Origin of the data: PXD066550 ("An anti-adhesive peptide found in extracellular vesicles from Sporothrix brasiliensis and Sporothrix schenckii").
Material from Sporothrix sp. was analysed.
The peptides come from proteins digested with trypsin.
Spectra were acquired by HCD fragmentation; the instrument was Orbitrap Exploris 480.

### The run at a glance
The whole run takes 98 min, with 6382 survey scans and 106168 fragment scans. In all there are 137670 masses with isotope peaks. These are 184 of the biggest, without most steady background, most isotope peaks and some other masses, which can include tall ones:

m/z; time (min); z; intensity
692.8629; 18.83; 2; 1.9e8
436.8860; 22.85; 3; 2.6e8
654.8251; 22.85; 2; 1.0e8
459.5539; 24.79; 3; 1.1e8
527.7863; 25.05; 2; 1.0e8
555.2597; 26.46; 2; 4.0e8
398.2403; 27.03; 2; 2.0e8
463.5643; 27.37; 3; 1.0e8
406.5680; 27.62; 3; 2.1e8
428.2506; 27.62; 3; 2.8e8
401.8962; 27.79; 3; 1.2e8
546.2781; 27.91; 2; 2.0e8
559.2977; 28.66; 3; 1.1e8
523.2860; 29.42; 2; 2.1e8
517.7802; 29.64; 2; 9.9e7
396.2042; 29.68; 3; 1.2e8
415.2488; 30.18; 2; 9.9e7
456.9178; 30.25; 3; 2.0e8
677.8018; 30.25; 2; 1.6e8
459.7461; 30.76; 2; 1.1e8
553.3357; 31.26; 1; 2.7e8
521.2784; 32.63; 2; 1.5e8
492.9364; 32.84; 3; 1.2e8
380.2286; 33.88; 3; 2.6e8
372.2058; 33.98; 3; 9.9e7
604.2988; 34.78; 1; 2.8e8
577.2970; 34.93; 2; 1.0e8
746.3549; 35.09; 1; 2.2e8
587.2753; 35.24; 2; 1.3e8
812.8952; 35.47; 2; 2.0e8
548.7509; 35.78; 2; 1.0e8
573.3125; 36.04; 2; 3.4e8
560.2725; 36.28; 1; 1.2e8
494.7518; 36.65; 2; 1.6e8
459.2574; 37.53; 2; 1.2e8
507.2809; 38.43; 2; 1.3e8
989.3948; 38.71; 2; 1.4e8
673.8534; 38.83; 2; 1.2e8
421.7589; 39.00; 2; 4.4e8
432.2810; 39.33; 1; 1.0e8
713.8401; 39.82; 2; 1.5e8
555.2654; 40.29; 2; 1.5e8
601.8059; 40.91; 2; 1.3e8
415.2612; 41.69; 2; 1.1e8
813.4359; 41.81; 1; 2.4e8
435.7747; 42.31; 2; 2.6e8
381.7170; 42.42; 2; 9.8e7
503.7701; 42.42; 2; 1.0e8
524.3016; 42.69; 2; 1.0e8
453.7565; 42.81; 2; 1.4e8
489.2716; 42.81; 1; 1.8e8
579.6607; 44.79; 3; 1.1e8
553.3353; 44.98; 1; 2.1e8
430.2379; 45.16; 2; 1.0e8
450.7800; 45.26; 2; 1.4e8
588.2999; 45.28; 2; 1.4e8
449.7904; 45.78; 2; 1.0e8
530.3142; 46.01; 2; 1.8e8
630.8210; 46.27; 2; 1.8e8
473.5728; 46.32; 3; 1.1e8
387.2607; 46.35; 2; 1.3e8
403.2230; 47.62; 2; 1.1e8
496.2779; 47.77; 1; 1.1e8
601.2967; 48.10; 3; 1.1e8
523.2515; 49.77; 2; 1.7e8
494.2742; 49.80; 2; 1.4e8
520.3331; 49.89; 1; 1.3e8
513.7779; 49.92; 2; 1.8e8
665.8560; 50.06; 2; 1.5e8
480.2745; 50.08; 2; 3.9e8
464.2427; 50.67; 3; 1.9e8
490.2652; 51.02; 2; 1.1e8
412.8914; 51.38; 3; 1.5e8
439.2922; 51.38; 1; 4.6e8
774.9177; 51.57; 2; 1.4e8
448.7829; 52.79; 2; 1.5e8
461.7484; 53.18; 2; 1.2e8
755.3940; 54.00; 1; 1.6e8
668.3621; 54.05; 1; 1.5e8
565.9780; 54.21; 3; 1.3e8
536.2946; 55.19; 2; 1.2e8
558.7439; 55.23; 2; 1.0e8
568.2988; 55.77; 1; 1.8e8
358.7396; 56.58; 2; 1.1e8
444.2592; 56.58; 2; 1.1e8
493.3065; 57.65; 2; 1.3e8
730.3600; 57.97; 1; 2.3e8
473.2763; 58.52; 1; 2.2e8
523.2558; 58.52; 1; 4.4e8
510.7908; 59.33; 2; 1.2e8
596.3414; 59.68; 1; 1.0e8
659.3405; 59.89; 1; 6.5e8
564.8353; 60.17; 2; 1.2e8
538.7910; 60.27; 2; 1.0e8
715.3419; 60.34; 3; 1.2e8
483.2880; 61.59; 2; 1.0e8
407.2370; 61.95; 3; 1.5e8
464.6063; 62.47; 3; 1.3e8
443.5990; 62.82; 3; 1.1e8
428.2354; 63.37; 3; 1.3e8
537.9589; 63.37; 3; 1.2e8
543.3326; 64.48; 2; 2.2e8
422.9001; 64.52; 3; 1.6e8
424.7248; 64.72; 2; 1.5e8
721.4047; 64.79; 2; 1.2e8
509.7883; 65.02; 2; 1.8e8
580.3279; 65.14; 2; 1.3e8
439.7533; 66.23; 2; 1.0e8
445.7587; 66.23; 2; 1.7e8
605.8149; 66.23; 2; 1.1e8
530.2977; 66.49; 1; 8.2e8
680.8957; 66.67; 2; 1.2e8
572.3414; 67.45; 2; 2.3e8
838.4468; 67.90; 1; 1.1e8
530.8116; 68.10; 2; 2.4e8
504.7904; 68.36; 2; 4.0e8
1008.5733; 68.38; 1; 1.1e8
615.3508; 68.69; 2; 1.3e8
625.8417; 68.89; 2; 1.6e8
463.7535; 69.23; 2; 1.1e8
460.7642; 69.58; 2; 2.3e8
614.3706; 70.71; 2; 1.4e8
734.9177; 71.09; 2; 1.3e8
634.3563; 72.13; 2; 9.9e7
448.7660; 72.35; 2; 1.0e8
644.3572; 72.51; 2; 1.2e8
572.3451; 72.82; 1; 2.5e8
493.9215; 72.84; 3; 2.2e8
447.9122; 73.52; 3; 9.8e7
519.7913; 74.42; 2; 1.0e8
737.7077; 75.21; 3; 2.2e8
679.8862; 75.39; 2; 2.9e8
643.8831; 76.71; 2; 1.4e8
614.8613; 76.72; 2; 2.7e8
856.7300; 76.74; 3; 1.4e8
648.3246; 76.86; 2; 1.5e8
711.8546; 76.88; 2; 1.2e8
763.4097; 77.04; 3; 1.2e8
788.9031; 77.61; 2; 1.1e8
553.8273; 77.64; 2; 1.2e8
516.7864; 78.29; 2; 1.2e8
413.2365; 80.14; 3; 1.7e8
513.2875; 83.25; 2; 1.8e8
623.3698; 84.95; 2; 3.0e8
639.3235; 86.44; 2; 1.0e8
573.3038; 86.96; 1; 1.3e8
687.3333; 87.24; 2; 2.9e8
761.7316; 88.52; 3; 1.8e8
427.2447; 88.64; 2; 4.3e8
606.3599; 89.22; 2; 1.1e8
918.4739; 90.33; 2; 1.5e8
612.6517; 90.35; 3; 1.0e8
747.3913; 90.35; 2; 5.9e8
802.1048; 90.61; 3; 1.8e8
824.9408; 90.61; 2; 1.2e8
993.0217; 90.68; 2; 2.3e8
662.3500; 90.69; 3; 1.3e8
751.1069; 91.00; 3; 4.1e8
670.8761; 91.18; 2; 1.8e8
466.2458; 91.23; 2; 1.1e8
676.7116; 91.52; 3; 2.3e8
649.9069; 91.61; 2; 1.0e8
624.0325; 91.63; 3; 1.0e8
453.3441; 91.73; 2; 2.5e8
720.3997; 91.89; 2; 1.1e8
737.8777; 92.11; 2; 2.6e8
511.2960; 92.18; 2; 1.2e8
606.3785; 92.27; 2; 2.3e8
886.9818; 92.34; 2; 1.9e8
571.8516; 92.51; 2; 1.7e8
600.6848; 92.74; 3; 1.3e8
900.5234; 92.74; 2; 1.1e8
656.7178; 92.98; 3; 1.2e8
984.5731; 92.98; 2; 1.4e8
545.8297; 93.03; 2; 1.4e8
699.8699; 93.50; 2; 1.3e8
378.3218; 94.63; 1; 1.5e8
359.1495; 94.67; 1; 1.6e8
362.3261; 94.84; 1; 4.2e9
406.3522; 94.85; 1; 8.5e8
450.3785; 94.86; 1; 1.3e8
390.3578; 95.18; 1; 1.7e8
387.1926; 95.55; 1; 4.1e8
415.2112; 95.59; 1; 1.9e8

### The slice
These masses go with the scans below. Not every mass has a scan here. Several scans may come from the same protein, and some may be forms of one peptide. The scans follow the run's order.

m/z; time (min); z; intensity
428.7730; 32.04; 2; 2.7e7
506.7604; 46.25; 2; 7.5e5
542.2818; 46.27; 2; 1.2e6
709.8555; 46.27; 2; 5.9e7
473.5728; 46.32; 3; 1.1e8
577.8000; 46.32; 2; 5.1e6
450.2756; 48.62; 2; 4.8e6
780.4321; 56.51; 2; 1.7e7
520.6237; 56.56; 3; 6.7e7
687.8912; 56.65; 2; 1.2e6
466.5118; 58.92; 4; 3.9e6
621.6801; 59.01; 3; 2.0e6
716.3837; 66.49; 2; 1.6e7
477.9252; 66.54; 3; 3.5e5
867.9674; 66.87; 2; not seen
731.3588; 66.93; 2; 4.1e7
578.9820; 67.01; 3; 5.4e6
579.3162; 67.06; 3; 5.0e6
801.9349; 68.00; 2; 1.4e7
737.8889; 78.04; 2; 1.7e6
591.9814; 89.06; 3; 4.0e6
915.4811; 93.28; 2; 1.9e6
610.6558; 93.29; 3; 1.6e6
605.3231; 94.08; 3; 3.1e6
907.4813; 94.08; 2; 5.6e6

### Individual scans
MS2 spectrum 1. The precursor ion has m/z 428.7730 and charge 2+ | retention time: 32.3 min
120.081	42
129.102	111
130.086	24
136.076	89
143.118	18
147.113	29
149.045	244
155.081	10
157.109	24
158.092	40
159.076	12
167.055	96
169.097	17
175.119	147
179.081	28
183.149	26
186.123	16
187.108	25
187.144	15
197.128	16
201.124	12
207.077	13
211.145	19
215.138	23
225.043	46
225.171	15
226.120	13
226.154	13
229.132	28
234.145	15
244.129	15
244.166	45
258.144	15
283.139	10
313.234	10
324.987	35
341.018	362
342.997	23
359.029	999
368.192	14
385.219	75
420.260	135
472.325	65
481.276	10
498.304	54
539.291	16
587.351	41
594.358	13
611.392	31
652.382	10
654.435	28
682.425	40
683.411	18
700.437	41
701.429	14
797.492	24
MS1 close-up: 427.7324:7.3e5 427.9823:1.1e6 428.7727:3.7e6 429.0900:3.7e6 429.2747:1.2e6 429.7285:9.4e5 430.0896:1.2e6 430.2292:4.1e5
Ranking: {"RIDIIAR": "99%"}
Source protein: 60S ribosomal protein L32 (RPL32, A0ABP0B1L0, Sporothrix eucalyptigena)
Labelled peaks: 157.109 -> y1-H2O, 158.092 -> y1-NH3, 175.119 -> y1, 229.132 -> y2-NH3, 368.192 -> b3-NH3, 385.219 -> b3, 420.260 -> parent-NH3^2, 472.325 -> y4, 481.276 -> b4-NH3, 498.304 -> b4, 587.351 -> y5, 594.358 -> b5-NH3, 611.392 -> b5, 682.425 -> b6, 683.411 -> y6-NH3, 700.437 -> y6

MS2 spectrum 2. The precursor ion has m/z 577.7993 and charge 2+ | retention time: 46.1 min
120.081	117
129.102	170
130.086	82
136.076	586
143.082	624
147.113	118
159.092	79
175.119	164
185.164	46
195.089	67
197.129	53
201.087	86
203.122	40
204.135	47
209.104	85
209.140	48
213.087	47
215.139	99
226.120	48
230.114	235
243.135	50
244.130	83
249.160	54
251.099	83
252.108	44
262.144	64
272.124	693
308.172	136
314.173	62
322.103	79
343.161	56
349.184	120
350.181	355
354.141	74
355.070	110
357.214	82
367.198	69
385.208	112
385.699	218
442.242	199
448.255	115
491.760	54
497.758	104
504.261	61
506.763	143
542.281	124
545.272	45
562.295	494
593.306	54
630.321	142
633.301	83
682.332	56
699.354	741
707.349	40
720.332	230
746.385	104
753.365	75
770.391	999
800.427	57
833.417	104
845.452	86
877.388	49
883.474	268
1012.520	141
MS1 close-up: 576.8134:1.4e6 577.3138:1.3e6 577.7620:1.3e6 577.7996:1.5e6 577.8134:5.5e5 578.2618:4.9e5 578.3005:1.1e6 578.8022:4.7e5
Ranking: {"AAEIAHNVSSR": "99%"}
Source protein: 60S ribosomal protein L32 (RPL32, A0ABP0B1L0, Sporothrix eucalyptigena)
Labelled peaks: 143.082 -> b2, 175.119 -> y1, 201.087 -> AE internal, 209.104 -> AH internal, 215.139 -> EI-CO internal, 243.135 -> EI internal, 244.130 -> a3, 252.108 -> HN internal, 272.124 -> b3, 314.173 -> AEI internal, 349.184 -> y3, 350.181 -> y6^2, 357.214 -> a4, 367.198 -> b4-H2O, 385.208 -> b4, 385.699 -> y7^2, 442.242 -> y8^2, 448.255 -> y4, 497.758 -> y9-H2O^2, 506.763 -> y9^2, 542.281 -> y10^2, 545.272 -> y5-NH3, 562.295 -> y5, 593.306 -> b6, 682.332 -> y6-NH3, 699.354 -> y6, 707.349 -> b7, 753.365 -> y7-NH3, 770.391 -> y7, 883.474 -> y8, 1012.520 -> y9

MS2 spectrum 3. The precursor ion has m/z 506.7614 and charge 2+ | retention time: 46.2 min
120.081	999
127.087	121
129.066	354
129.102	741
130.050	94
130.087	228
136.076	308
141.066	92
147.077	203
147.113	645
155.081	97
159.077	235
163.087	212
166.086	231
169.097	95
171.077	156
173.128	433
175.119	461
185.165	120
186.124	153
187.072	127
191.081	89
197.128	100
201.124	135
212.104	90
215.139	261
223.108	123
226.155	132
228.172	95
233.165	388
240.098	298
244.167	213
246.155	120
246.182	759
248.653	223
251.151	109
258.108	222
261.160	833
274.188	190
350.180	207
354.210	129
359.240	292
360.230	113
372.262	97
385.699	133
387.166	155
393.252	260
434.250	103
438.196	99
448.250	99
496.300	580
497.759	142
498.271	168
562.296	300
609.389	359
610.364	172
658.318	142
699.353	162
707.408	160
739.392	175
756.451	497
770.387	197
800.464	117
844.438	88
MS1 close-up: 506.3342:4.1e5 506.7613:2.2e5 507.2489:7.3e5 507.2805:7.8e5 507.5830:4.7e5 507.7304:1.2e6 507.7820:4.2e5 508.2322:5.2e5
Against scan 2, this peptide measures about 142.08 Da lighter. Shared peaks include scan 2's y1, y4, y5, y6, y6^2, y7 and y7^2.
Ranking: {"EIAHNVSSR": "80%", "anything else": "20%"}
Source protein: 60S ribosomal protein L32 (RPL32, A0ABP0B1L0, Sporothrix eucalyptigena), if the peptide is right
Labelled peaks: 175.119 -> y1, 215.139 -> a2, 350.180 -> y6^2, 385.699 -> y7^2, 448.250 -> y4, 497.759 -> parent-H2O^2, 562.296 -> y5, 699.353 -> y6, 770.387 -> y7

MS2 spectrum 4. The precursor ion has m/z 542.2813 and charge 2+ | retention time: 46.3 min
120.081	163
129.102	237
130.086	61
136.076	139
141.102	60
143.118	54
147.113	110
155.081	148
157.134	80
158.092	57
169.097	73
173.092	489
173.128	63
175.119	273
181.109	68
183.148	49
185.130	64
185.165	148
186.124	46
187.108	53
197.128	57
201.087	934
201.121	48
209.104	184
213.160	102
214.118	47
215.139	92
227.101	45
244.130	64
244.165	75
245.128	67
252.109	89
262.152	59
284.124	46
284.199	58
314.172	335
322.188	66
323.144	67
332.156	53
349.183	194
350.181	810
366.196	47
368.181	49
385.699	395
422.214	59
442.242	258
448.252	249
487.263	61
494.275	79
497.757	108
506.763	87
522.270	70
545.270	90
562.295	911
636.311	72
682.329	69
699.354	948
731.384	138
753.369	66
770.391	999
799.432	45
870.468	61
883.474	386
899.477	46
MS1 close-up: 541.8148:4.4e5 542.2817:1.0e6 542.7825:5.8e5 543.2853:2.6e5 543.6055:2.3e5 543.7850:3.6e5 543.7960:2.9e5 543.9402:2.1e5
Against scan 2, this peptide measures about 71.04 Da lighter. Recurring here: scan 2's y5, y6, y6^2, y7, y7^2, y8, y8^2 and y9^2. Moved by the same mass: that scan's b3 to 201.087 (b2 here), b4 to 314.172 (b3 here), b6 to 522.270 (b5 here), b7 to 636.311 (b6 here).
Ranking: {"AEIAHNVSSR": "99%"}
Source protein: 60S ribosomal protein L32 (RPL32, A0ABP0B1L0, Sporothrix eucalyptigena)
Labelled peaks: 157.134 -> IA-CO internal, 158.092 -> y1-NH3, 169.097 -> VS-H2O internal, 173.092 -> a2, 175.119 -> y1, 181.109 -> AH-CO internal, 185.130 -> IA internal, 186.124 -> NV-CO internal, 187.108 -> VS internal, 201.087 -> b2, 209.104 -> AH internal, 214.118 -> NV internal, 245.128 -> y2-NH3, 252.109 -> HN internal, 262.152 -> y2, 314.172 -> b3, 322.188 -> IAH internal, 323.144 -> AHN internal, 332.156 -> y3-NH3, 349.183 -> y3, 350.181 -> y6^2, 385.699 -> y7^2, 422.214 -> AHNV internal, 442.242 -> y8^2, 448.252 -> y4, 494.275 -> a5, 497.757 -> y9-H2O^2, 506.763 -> y9^2, 522.270 -> b5, 545.270 -> y5-NH3, 562.295 -> y5, 636.311 -> b6, 682.329 -> y6-NH3, 699.354 -> y6, 753.369 -> y7-NH3, 770.391 -> y7, 883.474 -> y8

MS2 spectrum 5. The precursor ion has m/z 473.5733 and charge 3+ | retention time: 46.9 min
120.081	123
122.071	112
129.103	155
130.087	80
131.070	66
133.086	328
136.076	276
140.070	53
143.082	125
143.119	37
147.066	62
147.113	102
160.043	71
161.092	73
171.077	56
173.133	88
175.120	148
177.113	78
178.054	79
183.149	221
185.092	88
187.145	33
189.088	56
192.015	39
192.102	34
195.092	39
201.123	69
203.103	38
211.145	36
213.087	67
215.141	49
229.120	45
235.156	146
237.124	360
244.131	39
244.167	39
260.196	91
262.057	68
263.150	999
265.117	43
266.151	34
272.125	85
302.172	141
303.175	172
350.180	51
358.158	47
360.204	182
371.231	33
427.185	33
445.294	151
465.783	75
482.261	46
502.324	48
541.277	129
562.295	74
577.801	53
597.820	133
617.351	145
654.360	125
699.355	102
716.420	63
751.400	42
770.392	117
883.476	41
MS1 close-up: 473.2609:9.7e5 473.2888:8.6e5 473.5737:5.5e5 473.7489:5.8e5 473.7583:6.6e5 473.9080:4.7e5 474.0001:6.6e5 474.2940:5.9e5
Against scan 2, the neutral mass is about 264.11 Da heavier. The two peak together, so the shorter may have broken off the longer in the ion source. Recurring here: that scan's y1, y5, y6, y6^2, y7 and y8.
Ranking: {"TYAAEIAHNVSSR": "99%"}
Source protein: 60S ribosomal protein L32 (RPL32, A0ABP0B1L0, Sporothrix eucalyptigena)
Labelled peaks: 136.076 -> immonium Y, 175.120 -> y1, 237.124 -> a2, 265.117 -> b2, 350.180 -> y6^2, 562.295 -> y5, 577.801 -> y11^2, 699.355 -> y6, 770.392 -> y7, 883.476 -> y8

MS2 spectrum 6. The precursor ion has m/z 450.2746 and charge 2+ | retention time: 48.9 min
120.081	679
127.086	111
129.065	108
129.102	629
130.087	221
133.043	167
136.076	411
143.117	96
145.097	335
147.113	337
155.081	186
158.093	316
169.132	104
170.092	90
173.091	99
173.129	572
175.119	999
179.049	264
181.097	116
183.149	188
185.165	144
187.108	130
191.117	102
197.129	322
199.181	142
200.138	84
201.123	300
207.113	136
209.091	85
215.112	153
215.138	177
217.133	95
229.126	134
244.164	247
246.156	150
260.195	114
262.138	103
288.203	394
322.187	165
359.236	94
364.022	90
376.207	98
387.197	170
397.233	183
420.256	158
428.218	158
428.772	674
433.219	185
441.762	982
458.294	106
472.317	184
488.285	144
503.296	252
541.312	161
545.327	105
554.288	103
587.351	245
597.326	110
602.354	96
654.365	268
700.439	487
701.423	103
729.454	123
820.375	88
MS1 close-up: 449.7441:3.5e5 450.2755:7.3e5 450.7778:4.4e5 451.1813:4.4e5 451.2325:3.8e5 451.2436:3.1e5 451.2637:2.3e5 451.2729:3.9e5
Compared with scan 1, the neutral mass is about 43.00 Da heavier. Recurring here: that scan's y1, y4, y5 and y6. Shifted by that mass: scan 1's b3 to 428.218, b4 to 541.312.
Ranking: {"(carb)-RIDIIAR": "90%"}
Source protein: 60S ribosomal protein L32 (RPL32, A0ABP0B1L0, Sporothrix eucalyptigena)
Labelled peaks: 158.093 -> y1-NH3, 175.119 -> y1, 229.126 -> y2-NH3, 246.156 -> y2, 359.236 -> y3, 428.218 -> b3, 441.762 -> parent-NH3^2, 472.317 -> y4, 541.312 -> b4, 587.351 -> y5, 700.439 -> y6

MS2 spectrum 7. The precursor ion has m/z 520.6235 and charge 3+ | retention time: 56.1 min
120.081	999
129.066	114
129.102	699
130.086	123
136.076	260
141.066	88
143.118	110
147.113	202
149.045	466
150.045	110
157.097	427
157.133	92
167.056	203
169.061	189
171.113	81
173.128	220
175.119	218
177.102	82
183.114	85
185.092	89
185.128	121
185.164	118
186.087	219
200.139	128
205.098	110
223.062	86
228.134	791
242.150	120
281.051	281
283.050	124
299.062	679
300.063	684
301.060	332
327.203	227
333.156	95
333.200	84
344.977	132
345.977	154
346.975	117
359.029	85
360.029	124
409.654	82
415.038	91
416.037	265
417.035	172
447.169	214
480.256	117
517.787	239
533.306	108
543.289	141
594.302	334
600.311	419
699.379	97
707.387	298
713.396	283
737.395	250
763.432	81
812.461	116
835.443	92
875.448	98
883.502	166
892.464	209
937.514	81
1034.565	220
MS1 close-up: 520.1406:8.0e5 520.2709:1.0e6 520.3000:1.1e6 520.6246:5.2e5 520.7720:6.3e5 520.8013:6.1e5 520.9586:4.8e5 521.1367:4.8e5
Ranking: {"GQQVLPSIGFGSNKK": "90%"}
Source protein: 60S ribosomal protein L32 (RPL32, A0ABP0B1L0, Sporothrix eucalyptigena)
Labelled peaks: 120.081 -> immonium F, 129.102 -> y1-H2O, 130.086 -> y1-NH3, 147.113 -> y1, 169.061 -> b2-NH3, 186.087 -> b2, 517.787 -> y10^2, 533.306 -> y5, 707.387 -> b14^2, 737.395 -> y7, 937.514 -> y9, 1034.565 -> y10

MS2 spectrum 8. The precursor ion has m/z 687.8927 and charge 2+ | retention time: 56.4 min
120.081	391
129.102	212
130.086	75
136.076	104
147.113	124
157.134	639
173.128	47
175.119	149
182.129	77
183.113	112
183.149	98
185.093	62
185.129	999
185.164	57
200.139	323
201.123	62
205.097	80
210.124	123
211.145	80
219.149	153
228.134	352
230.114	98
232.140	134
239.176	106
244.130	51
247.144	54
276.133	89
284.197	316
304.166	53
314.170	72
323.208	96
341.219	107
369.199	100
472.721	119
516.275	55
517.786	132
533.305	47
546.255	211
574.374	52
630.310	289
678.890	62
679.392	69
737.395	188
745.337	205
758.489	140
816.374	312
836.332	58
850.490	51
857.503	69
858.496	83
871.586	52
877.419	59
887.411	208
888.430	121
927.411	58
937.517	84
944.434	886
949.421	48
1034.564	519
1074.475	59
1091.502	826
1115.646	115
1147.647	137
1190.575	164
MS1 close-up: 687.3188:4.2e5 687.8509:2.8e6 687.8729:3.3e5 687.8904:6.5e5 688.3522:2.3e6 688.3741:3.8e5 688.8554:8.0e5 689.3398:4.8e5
Against scan 7, this peptide measures about 185.08 Da lighter. Recurring here: that scan's y1, y5, y7, y9, y10 and y10^2.
Ranking: {"QVLPSIGFGSNKK": "99%"}
Source protein: 60S ribosomal protein L32 (RPL32, A0ABP0B1L0, Sporothrix eucalyptigena)
Labelled peaks: 120.081 -> immonium F, 129.102 -> y1-H2O, 130.086 -> y1-NH3, 147.113 -> y1, 200.139 -> a2, 210.124 -> b2-H2O, 228.134 -> b2, 323.208 -> b3-H2O, 341.219 -> b3, 369.199 -> y7^2, 516.275 -> y5-NH3, 517.786 -> y10^2, 533.305 -> y5, 678.890 -> parent-H2O^2, 679.392 -> parent-H2O^2 13C, 737.395 -> y7, 937.517 -> y9, 1034.564 -> y10, 1147.647 -> y11

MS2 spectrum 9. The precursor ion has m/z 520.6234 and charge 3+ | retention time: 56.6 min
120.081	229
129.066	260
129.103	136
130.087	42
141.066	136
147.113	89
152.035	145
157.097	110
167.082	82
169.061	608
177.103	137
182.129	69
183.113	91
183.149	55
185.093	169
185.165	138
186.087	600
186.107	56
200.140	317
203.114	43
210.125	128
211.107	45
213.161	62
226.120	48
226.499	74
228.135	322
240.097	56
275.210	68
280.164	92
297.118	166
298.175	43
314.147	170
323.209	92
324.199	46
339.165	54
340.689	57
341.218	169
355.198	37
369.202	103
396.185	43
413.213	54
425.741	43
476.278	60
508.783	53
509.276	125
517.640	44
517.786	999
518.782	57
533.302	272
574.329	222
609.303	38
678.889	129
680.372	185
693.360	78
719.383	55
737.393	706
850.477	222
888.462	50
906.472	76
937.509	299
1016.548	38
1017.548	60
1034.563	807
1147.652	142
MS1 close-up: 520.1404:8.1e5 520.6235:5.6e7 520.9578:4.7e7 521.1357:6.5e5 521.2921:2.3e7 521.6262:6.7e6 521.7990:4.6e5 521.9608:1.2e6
The same precursor as scan 7. Recurring here: scan 7's b2, y1, y5, y7, y9, y10 and y10^2.
Ranking: {"GQQVLPSIGFGSNKK": "99%"}
Source protein: 60S ribosomal protein L32 (RPL32, A0ABP0B1L0, Sporothrix eucalyptigena)
Labelled peaks: 120.081 -> immonium F, 129.103 -> y1-H2O, 130.087 -> y1-NH3, 147.113 -> y1, 157.097 -> PS-CO internal, 167.082 -> PS-H2O internal, 169.061 -> b2-NH3, 185.093 -> PS internal, 185.165 -> VL-CO internal, 186.087 -> b2, 200.140 -> QV-CO internal, 213.161 -> VL internal, 228.135 -> QV internal, 275.210 -> y2, 280.164 -> LPS-H2O internal, 297.118 -> b3-NH3, 298.175 -> LPS internal, 314.147 -> b3, 340.689 -> y6^2, 341.218 -> QVL internal, 355.198 -> PSIG internal, 369.202 -> y7^2, 396.185 -> b4-NH3, 413.213 -> b4, 425.741 -> y8^2, 476.278 -> y4, 508.783 -> y10-H2O^2, 509.276 -> b5-NH3, 517.786 -> y10^2, 533.302 -> y5, 574.329 -> y11^2, 678.889 -> y13-H2O^2, 680.372 -> y6, 693.360 -> b7-NH3, 719.383 -> y7-H2O, 737.393 -> y7, 850.477 -> y8, 937.509 -> y9, 1016.548 -> y10-H2O, 1017.548 -> y10-NH3, 1034.563 -> y10, 1147.652 -> y11

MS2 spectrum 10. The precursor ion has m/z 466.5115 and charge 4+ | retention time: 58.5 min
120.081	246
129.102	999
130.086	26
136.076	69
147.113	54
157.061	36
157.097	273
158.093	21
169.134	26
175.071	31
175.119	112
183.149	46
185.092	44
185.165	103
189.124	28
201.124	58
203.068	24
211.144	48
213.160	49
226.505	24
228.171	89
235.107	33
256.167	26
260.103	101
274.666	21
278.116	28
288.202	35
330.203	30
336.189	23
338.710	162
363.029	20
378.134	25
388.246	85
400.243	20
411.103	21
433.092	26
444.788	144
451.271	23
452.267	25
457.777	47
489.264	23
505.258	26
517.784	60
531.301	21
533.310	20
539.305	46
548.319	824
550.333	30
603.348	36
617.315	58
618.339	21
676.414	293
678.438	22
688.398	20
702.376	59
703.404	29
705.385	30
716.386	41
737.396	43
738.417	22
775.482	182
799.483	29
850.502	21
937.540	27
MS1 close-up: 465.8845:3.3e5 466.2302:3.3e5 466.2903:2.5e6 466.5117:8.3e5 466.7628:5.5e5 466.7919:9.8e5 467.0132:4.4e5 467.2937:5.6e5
Compared with scan 7, this peptide measures about 303.17 Da heavier. Recurring here: scan 7's y1, y5, y7 and y10^2. Shifted by that mass: that scan's b2 to 489.264 (b4 here).
Ranking: {"FRGQQVLPSIGFGSNKK": "90%"}
Source protein: 60S ribosomal protein L32 (RPL32, A0ABP0B1L0, Sporothrix eucalyptigena)
Labelled peaks: 120.081 -> immonium F, 129.102 -> y1-H2O, 130.086 -> y1-NH3, 147.113 -> y1, 489.264 -> b4, 517.784 -> y10^2, 533.310 -> y5, 617.315 -> b5, 716.386 -> b6, 737.396 -> y7

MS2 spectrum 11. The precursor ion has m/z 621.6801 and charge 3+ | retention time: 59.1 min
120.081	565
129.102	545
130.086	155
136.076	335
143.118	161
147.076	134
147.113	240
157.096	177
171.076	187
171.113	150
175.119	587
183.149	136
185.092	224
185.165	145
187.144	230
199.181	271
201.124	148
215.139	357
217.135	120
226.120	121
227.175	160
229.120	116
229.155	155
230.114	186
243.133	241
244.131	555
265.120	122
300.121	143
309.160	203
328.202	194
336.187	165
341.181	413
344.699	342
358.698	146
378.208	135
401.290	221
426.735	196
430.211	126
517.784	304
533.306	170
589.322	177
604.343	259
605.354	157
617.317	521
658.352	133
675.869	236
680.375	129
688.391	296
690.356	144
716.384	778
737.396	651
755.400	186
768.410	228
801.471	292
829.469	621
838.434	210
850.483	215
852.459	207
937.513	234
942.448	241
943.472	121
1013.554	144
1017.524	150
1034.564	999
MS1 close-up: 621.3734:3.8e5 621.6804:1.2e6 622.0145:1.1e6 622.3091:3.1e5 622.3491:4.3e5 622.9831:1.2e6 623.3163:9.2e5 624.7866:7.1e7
The same neutral mass as scan 10, in a different charge state. Shared peaks include that scan's b5, b6, y1, y5, y7 and y10^2.
Ranking: {"FRGQQVLPSIGFGSNKK": "99%"}
Source protein: 60S ribosomal protein L32 (RPL32, A0ABP0B1L0, Sporothrix eucalyptigena)
Labelled peaks: 120.081 -> immonium F, 129.102 -> y1-H2O, 130.086 -> y1-NH3, 147.113 -> y1, 309.160 -> b5^2, 358.698 -> b6^2, 517.784 -> y10^2, 533.306 -> y5, 589.322 -> a5, 617.317 -> b5, 680.375 -> y6, 688.391 -> a6, 716.384 -> b6, 737.396 -> y7, 801.471 -> a7, 829.469 -> b7, 850.483 -> y8, 937.513 -> y9, 1013.554 -> b9, 1034.564 -> y10

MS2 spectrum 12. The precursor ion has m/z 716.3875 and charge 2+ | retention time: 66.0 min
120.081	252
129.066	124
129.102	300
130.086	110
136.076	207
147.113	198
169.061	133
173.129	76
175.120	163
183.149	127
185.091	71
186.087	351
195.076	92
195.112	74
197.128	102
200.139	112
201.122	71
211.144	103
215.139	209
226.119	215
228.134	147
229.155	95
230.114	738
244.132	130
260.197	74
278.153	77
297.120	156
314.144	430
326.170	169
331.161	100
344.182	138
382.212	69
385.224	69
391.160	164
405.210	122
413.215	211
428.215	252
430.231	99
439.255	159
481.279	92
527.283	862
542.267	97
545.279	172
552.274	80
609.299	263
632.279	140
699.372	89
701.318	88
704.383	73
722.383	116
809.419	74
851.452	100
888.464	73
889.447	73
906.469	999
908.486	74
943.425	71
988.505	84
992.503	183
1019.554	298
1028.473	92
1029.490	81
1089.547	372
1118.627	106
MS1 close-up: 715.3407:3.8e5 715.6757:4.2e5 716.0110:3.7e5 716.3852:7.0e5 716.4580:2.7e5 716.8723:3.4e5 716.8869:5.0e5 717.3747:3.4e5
Relative to scan 9, this peptide measures about 128.09 Da lighter. Shared peaks include that scan's b2, b3, b4 and y1. Moved by the same mass: scan 9's y5 to 405.210 (y4 here), y6 to 552.274 (y5 here), y7 to 609.299 (y6 here), y8 to 722.383 (y7 here), y9 to 809.419 (y8 here).
Ranking: {"GQQVLPSIGFGSNK": "99%"}
Source protein: 60S ribosomal protein L32 (RPL32, A0ABP0B1L0, Sporothrix eucalyptigena)
Labelled peaks: 120.081 -> immonium F, 129.102 -> y1-H2O, 130.086 -> y1-NH3, 147.113 -> y1, 169.061 -> b2-NH3, 186.087 -> b2, 244.132 -> y2-NH3, 297.120 -> b3-NH3, 314.144 -> b3, 331.161 -> y3-NH3, 405.210 -> y4, 413.215 -> b4, 552.274 -> y5, 609.299 -> y6, 722.383 -> y7, 809.419 -> y8, 888.464 -> y9-H2O, 889.447 -> y9-NH3, 906.469 -> y9, 1019.554 -> y10, 1118.627 -> y11

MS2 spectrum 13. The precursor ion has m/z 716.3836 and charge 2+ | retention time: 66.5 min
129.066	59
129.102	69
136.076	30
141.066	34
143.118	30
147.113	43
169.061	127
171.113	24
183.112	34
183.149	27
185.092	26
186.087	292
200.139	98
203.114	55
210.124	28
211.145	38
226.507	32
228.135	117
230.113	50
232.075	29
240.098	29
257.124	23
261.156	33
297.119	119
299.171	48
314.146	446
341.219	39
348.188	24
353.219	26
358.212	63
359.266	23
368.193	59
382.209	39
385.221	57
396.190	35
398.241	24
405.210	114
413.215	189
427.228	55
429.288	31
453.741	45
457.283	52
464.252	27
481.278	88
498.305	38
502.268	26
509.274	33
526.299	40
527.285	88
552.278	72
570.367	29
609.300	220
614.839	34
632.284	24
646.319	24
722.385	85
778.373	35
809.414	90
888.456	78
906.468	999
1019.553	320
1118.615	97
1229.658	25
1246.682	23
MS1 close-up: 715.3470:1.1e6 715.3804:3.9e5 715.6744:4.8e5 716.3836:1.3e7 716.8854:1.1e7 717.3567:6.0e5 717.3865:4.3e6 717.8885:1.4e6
Same precursor as scan 12. Shared peaks include that scan's y4, y5, y6, y7, y8, y9, y10 and y11.
Ranking: {"GQQVLPSIGFGSNK": "99%"}
Source protein: 60S ribosomal protein L32 (RPL32, A0ABP0B1L0, Sporothrix eucalyptigena)
Labelled peaks: 129.102 -> y1-H2O, 143.118 -> IG-CO internal, 147.113 -> y1, 169.061 -> b2-NH3, 171.113 -> IG internal, 183.149 -> LP-CO internal, 185.092 -> PS internal, 186.087 -> b2, 200.139 -> QV-CO internal, 211.145 -> LP internal, 228.135 -> QV internal, 257.124 -> QQ internal, 261.156 -> y2, 297.119 -> b3-NH3, 314.146 -> b3, 341.219 -> QVL internal, 348.188 -> y3, 385.221 -> a4, 396.190 -> b4-NH3, 405.210 -> y4, 413.215 -> b4, 453.741 -> y9^2, 498.305 -> a5, 502.268 -> PSIGF internal, 509.274 -> b5-NH3, 526.299 -> b5, 552.278 -> y5, 609.300 -> y6, 614.839 -> y12-H2O^2, 722.385 -> y7, 809.414 -> y8, 888.456 -> y9-H2O, 906.468 -> y9, 1019.553 -> y10, 1118.615 -> y11, 1229.658 -> y12-NH3, 1246.682 -> y12

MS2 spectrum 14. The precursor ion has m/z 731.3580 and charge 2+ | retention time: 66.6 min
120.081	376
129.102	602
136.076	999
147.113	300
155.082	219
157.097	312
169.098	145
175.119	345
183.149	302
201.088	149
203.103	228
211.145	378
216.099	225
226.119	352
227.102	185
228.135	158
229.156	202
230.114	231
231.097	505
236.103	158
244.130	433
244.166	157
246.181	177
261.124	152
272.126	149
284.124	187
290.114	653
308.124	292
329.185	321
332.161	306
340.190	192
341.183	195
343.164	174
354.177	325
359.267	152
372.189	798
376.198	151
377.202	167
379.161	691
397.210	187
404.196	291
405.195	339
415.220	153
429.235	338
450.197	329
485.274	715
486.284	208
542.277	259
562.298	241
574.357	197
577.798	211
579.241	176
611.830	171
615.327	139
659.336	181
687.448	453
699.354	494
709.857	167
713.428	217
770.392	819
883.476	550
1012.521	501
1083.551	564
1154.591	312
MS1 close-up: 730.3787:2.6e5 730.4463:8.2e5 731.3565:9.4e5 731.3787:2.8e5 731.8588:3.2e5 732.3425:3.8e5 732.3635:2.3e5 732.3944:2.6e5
Against scan 5, the neutral mass is about 43.00 Da heavier. The peaks in common include scan 5's y1, y5, y6, y7, y8 and y11^2. Moved by the same mass: scan 5's b2 to 308.124.
Ranking: {"(carb)-TYAAEIAHNVSSR": "90%"}
Source protein: 60S ribosomal protein L32 (RPL32, A0ABP0B1L0, Sporothrix eucalyptigena)
Labelled peaks: 136.076 -> immonium Y, 175.119 -> y1, 272.126 -> AAE internal, 290.114 -> b2-H2O, 308.124 -> b2, 332.161 -> y3-NH3, 379.161 -> b3, 450.197 -> b4, 542.277 -> y10^2, 562.298 -> y5, 577.798 -> y11^2, 579.241 -> b5, 659.336 -> y12^2, 699.354 -> y6, 770.392 -> y7, 883.476 -> y8, 1012.521 -> y9, 1083.551 -> y10, 1154.591 -> y11

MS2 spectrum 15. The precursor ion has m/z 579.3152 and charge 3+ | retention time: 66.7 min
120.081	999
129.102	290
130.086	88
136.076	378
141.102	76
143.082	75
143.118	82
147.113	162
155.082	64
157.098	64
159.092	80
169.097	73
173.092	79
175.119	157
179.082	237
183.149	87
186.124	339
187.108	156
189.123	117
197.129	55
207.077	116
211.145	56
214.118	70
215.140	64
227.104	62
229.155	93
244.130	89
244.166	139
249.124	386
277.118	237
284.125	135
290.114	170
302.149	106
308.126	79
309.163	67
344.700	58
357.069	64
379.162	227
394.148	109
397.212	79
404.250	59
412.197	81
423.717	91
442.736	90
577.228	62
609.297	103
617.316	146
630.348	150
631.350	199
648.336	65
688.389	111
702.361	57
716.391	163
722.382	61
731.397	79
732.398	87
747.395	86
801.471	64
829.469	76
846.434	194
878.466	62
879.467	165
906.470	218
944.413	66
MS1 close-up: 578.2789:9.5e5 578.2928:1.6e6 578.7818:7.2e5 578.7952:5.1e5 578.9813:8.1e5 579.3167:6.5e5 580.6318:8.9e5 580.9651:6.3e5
Ranking: {"FRGQQVLPSIGFGSNK via the M+1 peak": "90%"}
Source protein: 60S ribosomal protein L32 (RPL32, A0ABP0B1L0, Sporothrix eucalyptigena)
Labelled peaks: 120.081 -> immonium F, 129.102 -> y1-H2O, 130.086 -> y1-NH3, 147.113 -> y1, 244.130 -> y2-NH3, 309.163 -> b5^2, 609.297 -> y6, 617.316 -> b5, 688.389 -> a6, 716.391 -> b6, 722.382 -> y7, 801.471 -> a7, 829.469 -> b7, 906.470 -> y9

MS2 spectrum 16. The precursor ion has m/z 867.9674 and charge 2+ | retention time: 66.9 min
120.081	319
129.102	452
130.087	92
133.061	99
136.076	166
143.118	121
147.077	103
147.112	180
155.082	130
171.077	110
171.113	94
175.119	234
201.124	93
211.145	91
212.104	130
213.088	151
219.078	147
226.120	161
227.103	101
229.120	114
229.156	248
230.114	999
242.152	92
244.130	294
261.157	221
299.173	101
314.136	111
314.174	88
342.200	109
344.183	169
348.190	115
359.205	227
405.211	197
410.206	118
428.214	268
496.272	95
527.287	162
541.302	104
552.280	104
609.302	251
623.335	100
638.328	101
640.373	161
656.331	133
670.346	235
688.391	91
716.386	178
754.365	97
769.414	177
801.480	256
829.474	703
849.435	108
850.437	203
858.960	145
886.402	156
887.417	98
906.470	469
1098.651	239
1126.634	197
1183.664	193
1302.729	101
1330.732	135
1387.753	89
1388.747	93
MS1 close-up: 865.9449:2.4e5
Relative to scan 10, the neutral mass is about 128.10 Da lighter. Shared peaks include scan 10's b6 and y1. Shifted by that mass: scan 10's y5 to 405.211 (y4 here), y7 to 609.302 (y6 here).
Ranking: {"FRGQQVLPSIGFGSNK": "99%"}
Source protein: 60S ribosomal protein L32 (RPL32, A0ABP0B1L0, Sporothrix eucalyptigena)
Labelled peaks: 120.081 -> immonium F, 129.102 -> y1-H2O, 130.087 -> y1-NH3, 147.112 -> y1, 244.130 -> y2-NH3, 261.157 -> y2, 348.190 -> y3, 405.211 -> y4, 552.280 -> y5, 609.302 -> y6, 688.391 -> a6, 716.386 -> b6, 801.480 -> a7, 829.474 -> b7, 858.960 -> parent-H2O^2, 906.470 -> y9, 1098.651 -> a10, 1126.634 -> b10, 1183.664 -> b11, 1302.729 -> a12, 1330.732 -> b12, 1387.753 -> b13, 1388.747 -> b13 13C

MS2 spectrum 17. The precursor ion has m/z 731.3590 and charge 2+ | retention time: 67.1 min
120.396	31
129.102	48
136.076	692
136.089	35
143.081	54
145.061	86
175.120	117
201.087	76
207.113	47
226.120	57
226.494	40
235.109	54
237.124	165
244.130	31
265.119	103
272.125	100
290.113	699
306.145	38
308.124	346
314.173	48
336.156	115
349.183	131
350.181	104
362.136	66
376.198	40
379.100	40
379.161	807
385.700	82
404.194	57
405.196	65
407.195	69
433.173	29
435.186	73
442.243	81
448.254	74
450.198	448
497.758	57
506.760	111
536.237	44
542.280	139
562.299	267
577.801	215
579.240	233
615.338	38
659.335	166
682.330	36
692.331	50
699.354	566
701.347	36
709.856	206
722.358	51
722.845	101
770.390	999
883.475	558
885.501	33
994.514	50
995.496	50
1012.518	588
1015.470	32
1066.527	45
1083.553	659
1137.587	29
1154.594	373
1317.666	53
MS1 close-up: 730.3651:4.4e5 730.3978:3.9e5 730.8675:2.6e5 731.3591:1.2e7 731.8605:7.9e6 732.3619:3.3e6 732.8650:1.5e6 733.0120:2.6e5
The same precursor as scan 14. Recurring here: scan 14's y7, y8, y9, y10, y10^2, y11, y11^2 and y12^2.
Ranking: {"(carb)-TYAAEIAHNVSSR": "90%"}
Source protein: 60S ribosomal protein L32 (RPL32, A0ABP0B1L0, Sporothrix eucalyptigena)
Labelled peaks: 136.076 -> immonium Y, 143.081 -> AA internal, 145.061 -> b1, 175.120 -> y1, 201.087 -> AE internal, 207.113 -> YA-CO internal, 235.109 -> YA internal, 272.125 -> AAE internal, 290.113 -> b2-H2O, 306.145 -> YAA internal, 308.124 -> b2, 314.173 -> AEI internal, 349.183 -> y3, 350.181 -> y6^2, 379.161 -> b3, 385.700 -> y7^2, 435.186 -> YAAE internal, 442.243 -> y8^2, 448.254 -> y4, 450.198 -> b4, 497.758 -> y9-H2O^2, 506.760 -> y9^2, 542.280 -> y10^2, 562.299 -> y5, 577.801 -> y11^2, 579.240 -> b5, 659.335 -> y12^2, 682.330 -> y6-NH3, 692.331 -> b6, 699.354 -> y6, 722.358 -> parent-H2O^2, 722.845 -> parent-NH3^2, 770.390 -> y7, 883.475 -> y8, 994.514 -> y9-H2O, 995.496 -> y9-NH3, 1012.518 -> y9, 1066.527 -> y10-NH3, 1083.553 -> y10, 1154.594 -> y11, 1317.666 -> y12

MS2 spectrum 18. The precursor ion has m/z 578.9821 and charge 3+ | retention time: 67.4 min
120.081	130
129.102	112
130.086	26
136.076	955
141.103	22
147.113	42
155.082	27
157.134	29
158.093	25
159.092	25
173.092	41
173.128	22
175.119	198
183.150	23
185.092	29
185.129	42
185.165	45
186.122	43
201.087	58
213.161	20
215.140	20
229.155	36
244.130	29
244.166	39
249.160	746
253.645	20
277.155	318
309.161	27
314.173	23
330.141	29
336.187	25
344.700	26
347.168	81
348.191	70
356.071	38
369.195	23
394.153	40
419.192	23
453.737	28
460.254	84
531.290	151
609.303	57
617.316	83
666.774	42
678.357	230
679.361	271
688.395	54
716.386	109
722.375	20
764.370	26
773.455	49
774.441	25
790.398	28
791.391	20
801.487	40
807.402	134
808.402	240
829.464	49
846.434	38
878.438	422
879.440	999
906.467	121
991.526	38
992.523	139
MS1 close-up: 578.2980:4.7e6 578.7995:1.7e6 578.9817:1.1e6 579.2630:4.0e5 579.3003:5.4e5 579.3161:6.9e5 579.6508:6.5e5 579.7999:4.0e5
Same neutral mass as scan 16, in a different charge state. The peaks in common include scan 16's b6, b7, y1, y3, y6 and y9.
Ranking: {"FRGQQVLPSIGFGSNK": "90%"}
Source protein: 60S ribosomal protein L32 (RPL32, A0ABP0B1L0, Sporothrix eucalyptigena)
Labelled peaks: 120.081 -> immonium F, 129.102 -> y1-H2O, 130.086 -> y1-NH3, 147.113 -> y1, 244.130 -> y2-NH3, 309.161 -> b5^2, 348.191 -> y3, 453.737 -> y9^2, 609.303 -> y6, 617.316 -> b5, 679.361 -> y13-NH3^2, 716.386 -> b6, 722.375 -> y7, 829.464 -> b7, 906.467 -> y9
Further peaks fit a co-eluting peptide: YLAEFAIGDR, charge 2, m/z 577.80; its peaks: 175.119 -> y1, 277.155 -> b2, 347.168 -> y3, 460.254 -> y4, 531.290 -> y5, 678.357 -> y6, 807.402 -> y7, 878.438 -> y8, 991.526 -> y9

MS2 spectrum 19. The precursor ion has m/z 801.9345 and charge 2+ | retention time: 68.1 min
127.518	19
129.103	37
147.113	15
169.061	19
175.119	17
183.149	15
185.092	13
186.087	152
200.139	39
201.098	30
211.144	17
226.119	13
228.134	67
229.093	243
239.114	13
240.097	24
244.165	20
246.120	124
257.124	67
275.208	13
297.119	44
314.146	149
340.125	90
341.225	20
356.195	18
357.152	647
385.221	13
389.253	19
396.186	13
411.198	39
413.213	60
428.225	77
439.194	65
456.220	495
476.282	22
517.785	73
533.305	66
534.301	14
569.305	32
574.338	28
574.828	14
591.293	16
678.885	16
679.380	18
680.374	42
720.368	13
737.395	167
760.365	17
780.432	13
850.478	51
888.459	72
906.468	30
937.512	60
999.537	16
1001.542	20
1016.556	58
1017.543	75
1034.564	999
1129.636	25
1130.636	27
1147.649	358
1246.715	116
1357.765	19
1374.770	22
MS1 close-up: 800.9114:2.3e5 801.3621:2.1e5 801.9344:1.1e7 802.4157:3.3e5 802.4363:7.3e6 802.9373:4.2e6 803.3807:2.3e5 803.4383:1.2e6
Relative to scan 7, the neutral mass is about 43.01 Da heavier. The peaks in common include scan 7's y1, y5, y7, y9, y10 and y10^2. Shifted by that mass: that scan's b2 to 229.093.
Ranking: {"(carb)-GQQVLPSIGFGSNKK": "85%", "anything else": "15%"}
Source protein: 60S ribosomal protein L32 (RPL32, A0ABP0B1L0, Sporothrix eucalyptigena)
Labelled peaks: 129.103 -> y1-H2O, 147.113 -> y1, 183.149 -> LP-CO internal, 185.092 -> PS internal, 200.139 -> QV-CO internal, 201.098 -> a2, 211.144 -> LP internal, 228.134 -> QV internal, 229.093 -> b2, 257.124 -> QQ internal, 275.208 -> y2, 340.125 -> b3-NH3, 356.195 -> QQV internal, 357.152 -> b3, 389.253 -> y3, 428.225 -> a4, 439.194 -> b4-NH3, 456.220 -> b4, 476.282 -> y4, 517.785 -> y10^2, 533.305 -> y5, 569.305 -> b5, 678.885 -> y13-H2O^2, 679.380 -> y13-NH3^2, 680.374 -> y6, 720.368 -> y7-NH3, 737.395 -> y7, 850.478 -> y8, 906.468 -> b9-NH3, 937.512 -> y9, 1016.556 -> y10-H2O, 1017.543 -> y10-NH3, 1034.564 -> y10, 1129.636 -> y11-H2O, 1130.636 -> y11-H2O 13C, 1147.649 -> y11, 1246.715 -> y12, 1374.770 -> y13

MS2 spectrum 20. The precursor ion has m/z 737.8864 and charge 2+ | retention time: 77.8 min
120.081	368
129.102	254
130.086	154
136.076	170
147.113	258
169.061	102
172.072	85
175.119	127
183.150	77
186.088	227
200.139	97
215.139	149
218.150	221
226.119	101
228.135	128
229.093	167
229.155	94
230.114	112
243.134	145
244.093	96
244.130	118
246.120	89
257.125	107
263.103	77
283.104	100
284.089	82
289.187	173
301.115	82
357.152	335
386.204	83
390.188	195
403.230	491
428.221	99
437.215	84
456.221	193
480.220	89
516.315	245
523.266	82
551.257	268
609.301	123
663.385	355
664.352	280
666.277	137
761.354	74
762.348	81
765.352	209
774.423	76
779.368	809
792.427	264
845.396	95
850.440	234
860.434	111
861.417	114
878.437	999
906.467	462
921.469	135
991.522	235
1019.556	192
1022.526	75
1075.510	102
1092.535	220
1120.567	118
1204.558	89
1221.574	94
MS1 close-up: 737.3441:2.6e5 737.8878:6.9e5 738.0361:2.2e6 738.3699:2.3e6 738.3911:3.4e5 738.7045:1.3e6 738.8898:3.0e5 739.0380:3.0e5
Ranking: {"(carb)-GQQVLPSIGFGSNK": "35%", "anything else": "65%"}
Source protein: 60S ribosomal protein L32 (RPL32, A0ABP0B1L0, Sporothrix eucalyptigena), if the peptide is right
Labelled peaks: 120.081 -> immonium F, 129.102 -> y1-H2O, 130.086 -> y1-NH3, 147.113 -> y1, 229.093 -> b2, 244.130 -> y2-NH3, 357.152 -> b3, 456.221 -> b4, 609.301 -> y6, 906.467 -> y9, 1019.556 -> y10

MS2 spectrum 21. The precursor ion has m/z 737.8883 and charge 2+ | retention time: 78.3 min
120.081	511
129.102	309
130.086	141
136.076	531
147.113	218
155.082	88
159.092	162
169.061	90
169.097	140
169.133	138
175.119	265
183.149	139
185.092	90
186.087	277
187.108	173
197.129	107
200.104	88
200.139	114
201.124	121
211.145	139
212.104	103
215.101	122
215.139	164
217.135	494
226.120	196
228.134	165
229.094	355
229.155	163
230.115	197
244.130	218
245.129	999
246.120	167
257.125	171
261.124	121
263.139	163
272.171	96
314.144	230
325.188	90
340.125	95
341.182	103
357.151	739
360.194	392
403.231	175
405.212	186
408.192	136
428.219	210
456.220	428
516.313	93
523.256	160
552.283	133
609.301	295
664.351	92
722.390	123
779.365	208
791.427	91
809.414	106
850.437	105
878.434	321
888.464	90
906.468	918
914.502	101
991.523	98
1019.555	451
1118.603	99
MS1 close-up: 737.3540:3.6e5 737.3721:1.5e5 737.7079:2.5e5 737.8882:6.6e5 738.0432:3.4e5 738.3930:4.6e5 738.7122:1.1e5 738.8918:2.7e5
Compared with scan 12, the neutral mass is about 43.00 Da heavier. Shared peaks include that scan's y1, y4, y5, y6, y7, y8, y9 and y10. Moved by the same mass: that scan's b2 to 229.094, b3 to 357.151, b4 to 456.220.
Ranking: {"(carb)-GQQVLPSIGFGSNK": "85%", "anything else": "15%"}
Source protein: 60S ribosomal protein L32 (RPL32, A0ABP0B1L0, Sporothrix eucalyptigena)
Labelled peaks: 120.081 -> immonium F, 129.102 -> y1-H2O, 130.086 -> y1-NH3, 147.113 -> y1, 229.094 -> b2, 244.130 -> y2-NH3, 340.125 -> b3-NH3, 357.151 -> b3, 405.212 -> y4, 456.220 -> b4, 552.283 -> y5, 609.301 -> y6, 722.390 -> y7, 809.414 -> y8, 888.464 -> y9-H2O, 906.468 -> y9, 1019.555 -> y10

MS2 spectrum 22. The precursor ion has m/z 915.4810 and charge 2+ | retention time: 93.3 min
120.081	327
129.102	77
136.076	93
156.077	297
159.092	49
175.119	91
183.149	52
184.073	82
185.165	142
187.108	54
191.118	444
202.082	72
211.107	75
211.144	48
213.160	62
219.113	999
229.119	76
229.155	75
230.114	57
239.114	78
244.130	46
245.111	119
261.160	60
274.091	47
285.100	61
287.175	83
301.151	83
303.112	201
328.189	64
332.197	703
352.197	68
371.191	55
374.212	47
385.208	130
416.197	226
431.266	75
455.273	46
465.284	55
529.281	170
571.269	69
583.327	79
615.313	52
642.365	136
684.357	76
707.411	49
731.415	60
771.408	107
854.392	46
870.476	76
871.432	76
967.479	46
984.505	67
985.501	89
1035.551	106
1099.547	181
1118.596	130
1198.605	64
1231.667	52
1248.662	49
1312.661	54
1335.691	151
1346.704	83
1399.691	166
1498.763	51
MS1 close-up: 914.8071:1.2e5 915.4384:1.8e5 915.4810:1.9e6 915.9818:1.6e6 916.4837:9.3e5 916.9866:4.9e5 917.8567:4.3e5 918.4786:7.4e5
Ranking: {"AFLVSNVNDVELLLM(ox)H": "99%"}
Source protein: 60S ribosomal protein L32 (RPL32, A0ABP0B1L0, Sporothrix eucalyptigena)
Labelled peaks: 120.081 -> immonium F, 156.077 -> y1, 184.073 -> SN-H2O internal, 185.165 -> LV-CO internal, 187.108 -> VS internal, 191.118 -> a2, 202.082 -> SN internal, 211.107 -> VE-H2O internal, 213.160 -> LV internal, 219.113 -> b2, 229.119 -> VE internal, 239.114 -> y2-CH4SO, 261.160 -> FL internal, 285.100 -> y2-H2O, 301.151 -> VSN internal, 303.112 -> y2, 332.197 -> b3, 352.197 -> y3-CH4SO, 374.212 -> LLM(ox) internal, 416.197 -> y3, 431.266 -> b4, 465.284 -> y4-CH4SO, 529.281 -> y4, 615.313 -> b6-NH3, 642.365 -> y5, 707.411 -> y6-CH4SO, 731.415 -> b7, 771.408 -> y6, 870.476 -> y7, 985.501 -> y8, 1035.551 -> y9-CH4SO, 1099.547 -> y9, 1198.605 -> y10, 1248.662 -> y11-CH4SO, 1312.661 -> y11, 1335.691 -> y12-CH4SO, 1399.691 -> y12, 1498.763 -> y13

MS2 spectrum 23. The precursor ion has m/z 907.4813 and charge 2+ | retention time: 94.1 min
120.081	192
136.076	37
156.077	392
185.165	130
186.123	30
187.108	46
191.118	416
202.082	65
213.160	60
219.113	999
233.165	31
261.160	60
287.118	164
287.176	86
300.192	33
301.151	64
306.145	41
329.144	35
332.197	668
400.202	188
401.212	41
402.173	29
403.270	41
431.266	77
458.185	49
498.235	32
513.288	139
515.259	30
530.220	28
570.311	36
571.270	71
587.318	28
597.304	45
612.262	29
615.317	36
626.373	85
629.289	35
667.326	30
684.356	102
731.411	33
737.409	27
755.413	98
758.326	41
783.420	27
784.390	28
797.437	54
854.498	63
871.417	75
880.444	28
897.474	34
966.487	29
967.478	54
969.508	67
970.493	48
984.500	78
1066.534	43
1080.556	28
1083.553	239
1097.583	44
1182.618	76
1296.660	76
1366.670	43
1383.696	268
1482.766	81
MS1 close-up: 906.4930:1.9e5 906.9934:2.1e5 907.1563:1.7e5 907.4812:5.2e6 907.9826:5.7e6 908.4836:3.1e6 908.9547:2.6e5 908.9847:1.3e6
Against scan 22, the neutral mass is about 16.00 Da lighter. Shared peaks include that scan's b2, b3, b4, b7 and y1. Moved by the same mass: that scan's y2 to 287.118, y3 to 400.202, y4 to 513.288, y5 to 626.373, y6 to 755.413.
Ranking: {"AFLVSNVNDVELLLMH": "99%"}
Source protein: 60S ribosomal protein L32 (RPL32, A0ABP0B1L0, Sporothrix eucalyptigena)
Labelled peaks: 120.081 -> immonium F, 156.077 -> y1, 185.165 -> LV-CO internal, 187.108 -> VS internal, 191.118 -> a2, 202.082 -> SN internal, 213.160 -> LV internal, 219.113 -> b2, 233.165 -> FL-CO internal, 261.160 -> FL internal, 287.118 -> y2, 300.192 -> LVS internal, 301.151 -> VSN internal, 329.144 -> VND internal, 332.197 -> b3, 400.202 -> y3, 403.270 -> a4, 431.266 -> b4, 513.288 -> y4, 615.317 -> b6-NH3, 626.373 -> y5, 731.411 -> b7, 737.409 -> y6-H2O, 755.413 -> y6, 969.508 -> y8, 1066.534 -> y9-NH3, 1083.553 -> y9, 1182.618 -> y10, 1296.660 -> y11, 1366.670 -> y12-NH3, 1383.696 -> y12, 1482.766 -> y13

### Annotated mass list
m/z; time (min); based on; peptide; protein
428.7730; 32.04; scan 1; RIDIIAR; RPL32
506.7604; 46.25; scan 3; EIAHNVSSR (uncertain); RPL32, if the peptide is right
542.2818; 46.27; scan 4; AEIAHNVSSR; RPL32
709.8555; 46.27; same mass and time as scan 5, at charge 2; TYAAEIAHNVSSR; RPL32
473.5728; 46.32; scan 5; TYAAEIAHNVSSR; RPL32
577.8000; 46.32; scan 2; AAEIAHNVSSR; RPL32
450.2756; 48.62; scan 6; (carb)-RIDIIAR; RPL32
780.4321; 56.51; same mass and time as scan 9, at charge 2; GQQVLPSIGFGSNKK; RPL32
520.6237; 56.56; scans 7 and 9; GQQVLPSIGFGSNKK; RPL32
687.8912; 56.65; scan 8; QVLPSIGFGSNKK; RPL32
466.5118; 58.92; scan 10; FRGQQVLPSIGFGSNKK; RPL32
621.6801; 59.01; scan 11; FRGQQVLPSIGFGSNKK; RPL32
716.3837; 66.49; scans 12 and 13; GQQVLPSIGFGSNK; RPL32
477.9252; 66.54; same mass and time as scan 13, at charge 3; GQQVLPSIGFGSNK; RPL32
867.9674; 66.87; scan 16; FRGQQVLPSIGFGSNK; RPL32
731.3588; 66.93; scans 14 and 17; (carb)-TYAAEIAHNVSSR; RPL32
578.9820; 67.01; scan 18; FRGQQVLPSIGFGSNK; RPL32
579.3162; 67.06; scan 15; FRGQQVLPSIGFGSNK via the M+1 peak; RPL32
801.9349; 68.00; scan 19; (carb)-GQQVLPSIGFGSNKK; RPL32
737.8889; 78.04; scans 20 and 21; (carb)-GQQVLPSIGFGSNK; RPL32
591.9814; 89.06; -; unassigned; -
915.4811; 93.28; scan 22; AFLVSNVNDVELLLM(ox)H; RPL32
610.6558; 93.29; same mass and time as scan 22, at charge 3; AFLVSNVNDVELLLM(ox)H; RPL32
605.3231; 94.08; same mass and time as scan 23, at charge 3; AFLVSNVNDVELLLMH; RPL32
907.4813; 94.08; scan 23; AFLVSNVNDVELLLMH; RPL32

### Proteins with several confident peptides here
- Scans 1, 2, 4, 5, 6, 7, 8, 9, 10, 11, 12, 13, 14, 15, 16, 17, 18, 19, 21, 22 and 23: 10 peptides of 60S ribosomal protein L32 (RPL32, A0ABP0B1L0, Sporothrix eucalyptigena). These scans cover residues 47-63, 74-89, 92-104 and 106-112 of its 131 residues. Scans 3 and 20 may belong here too.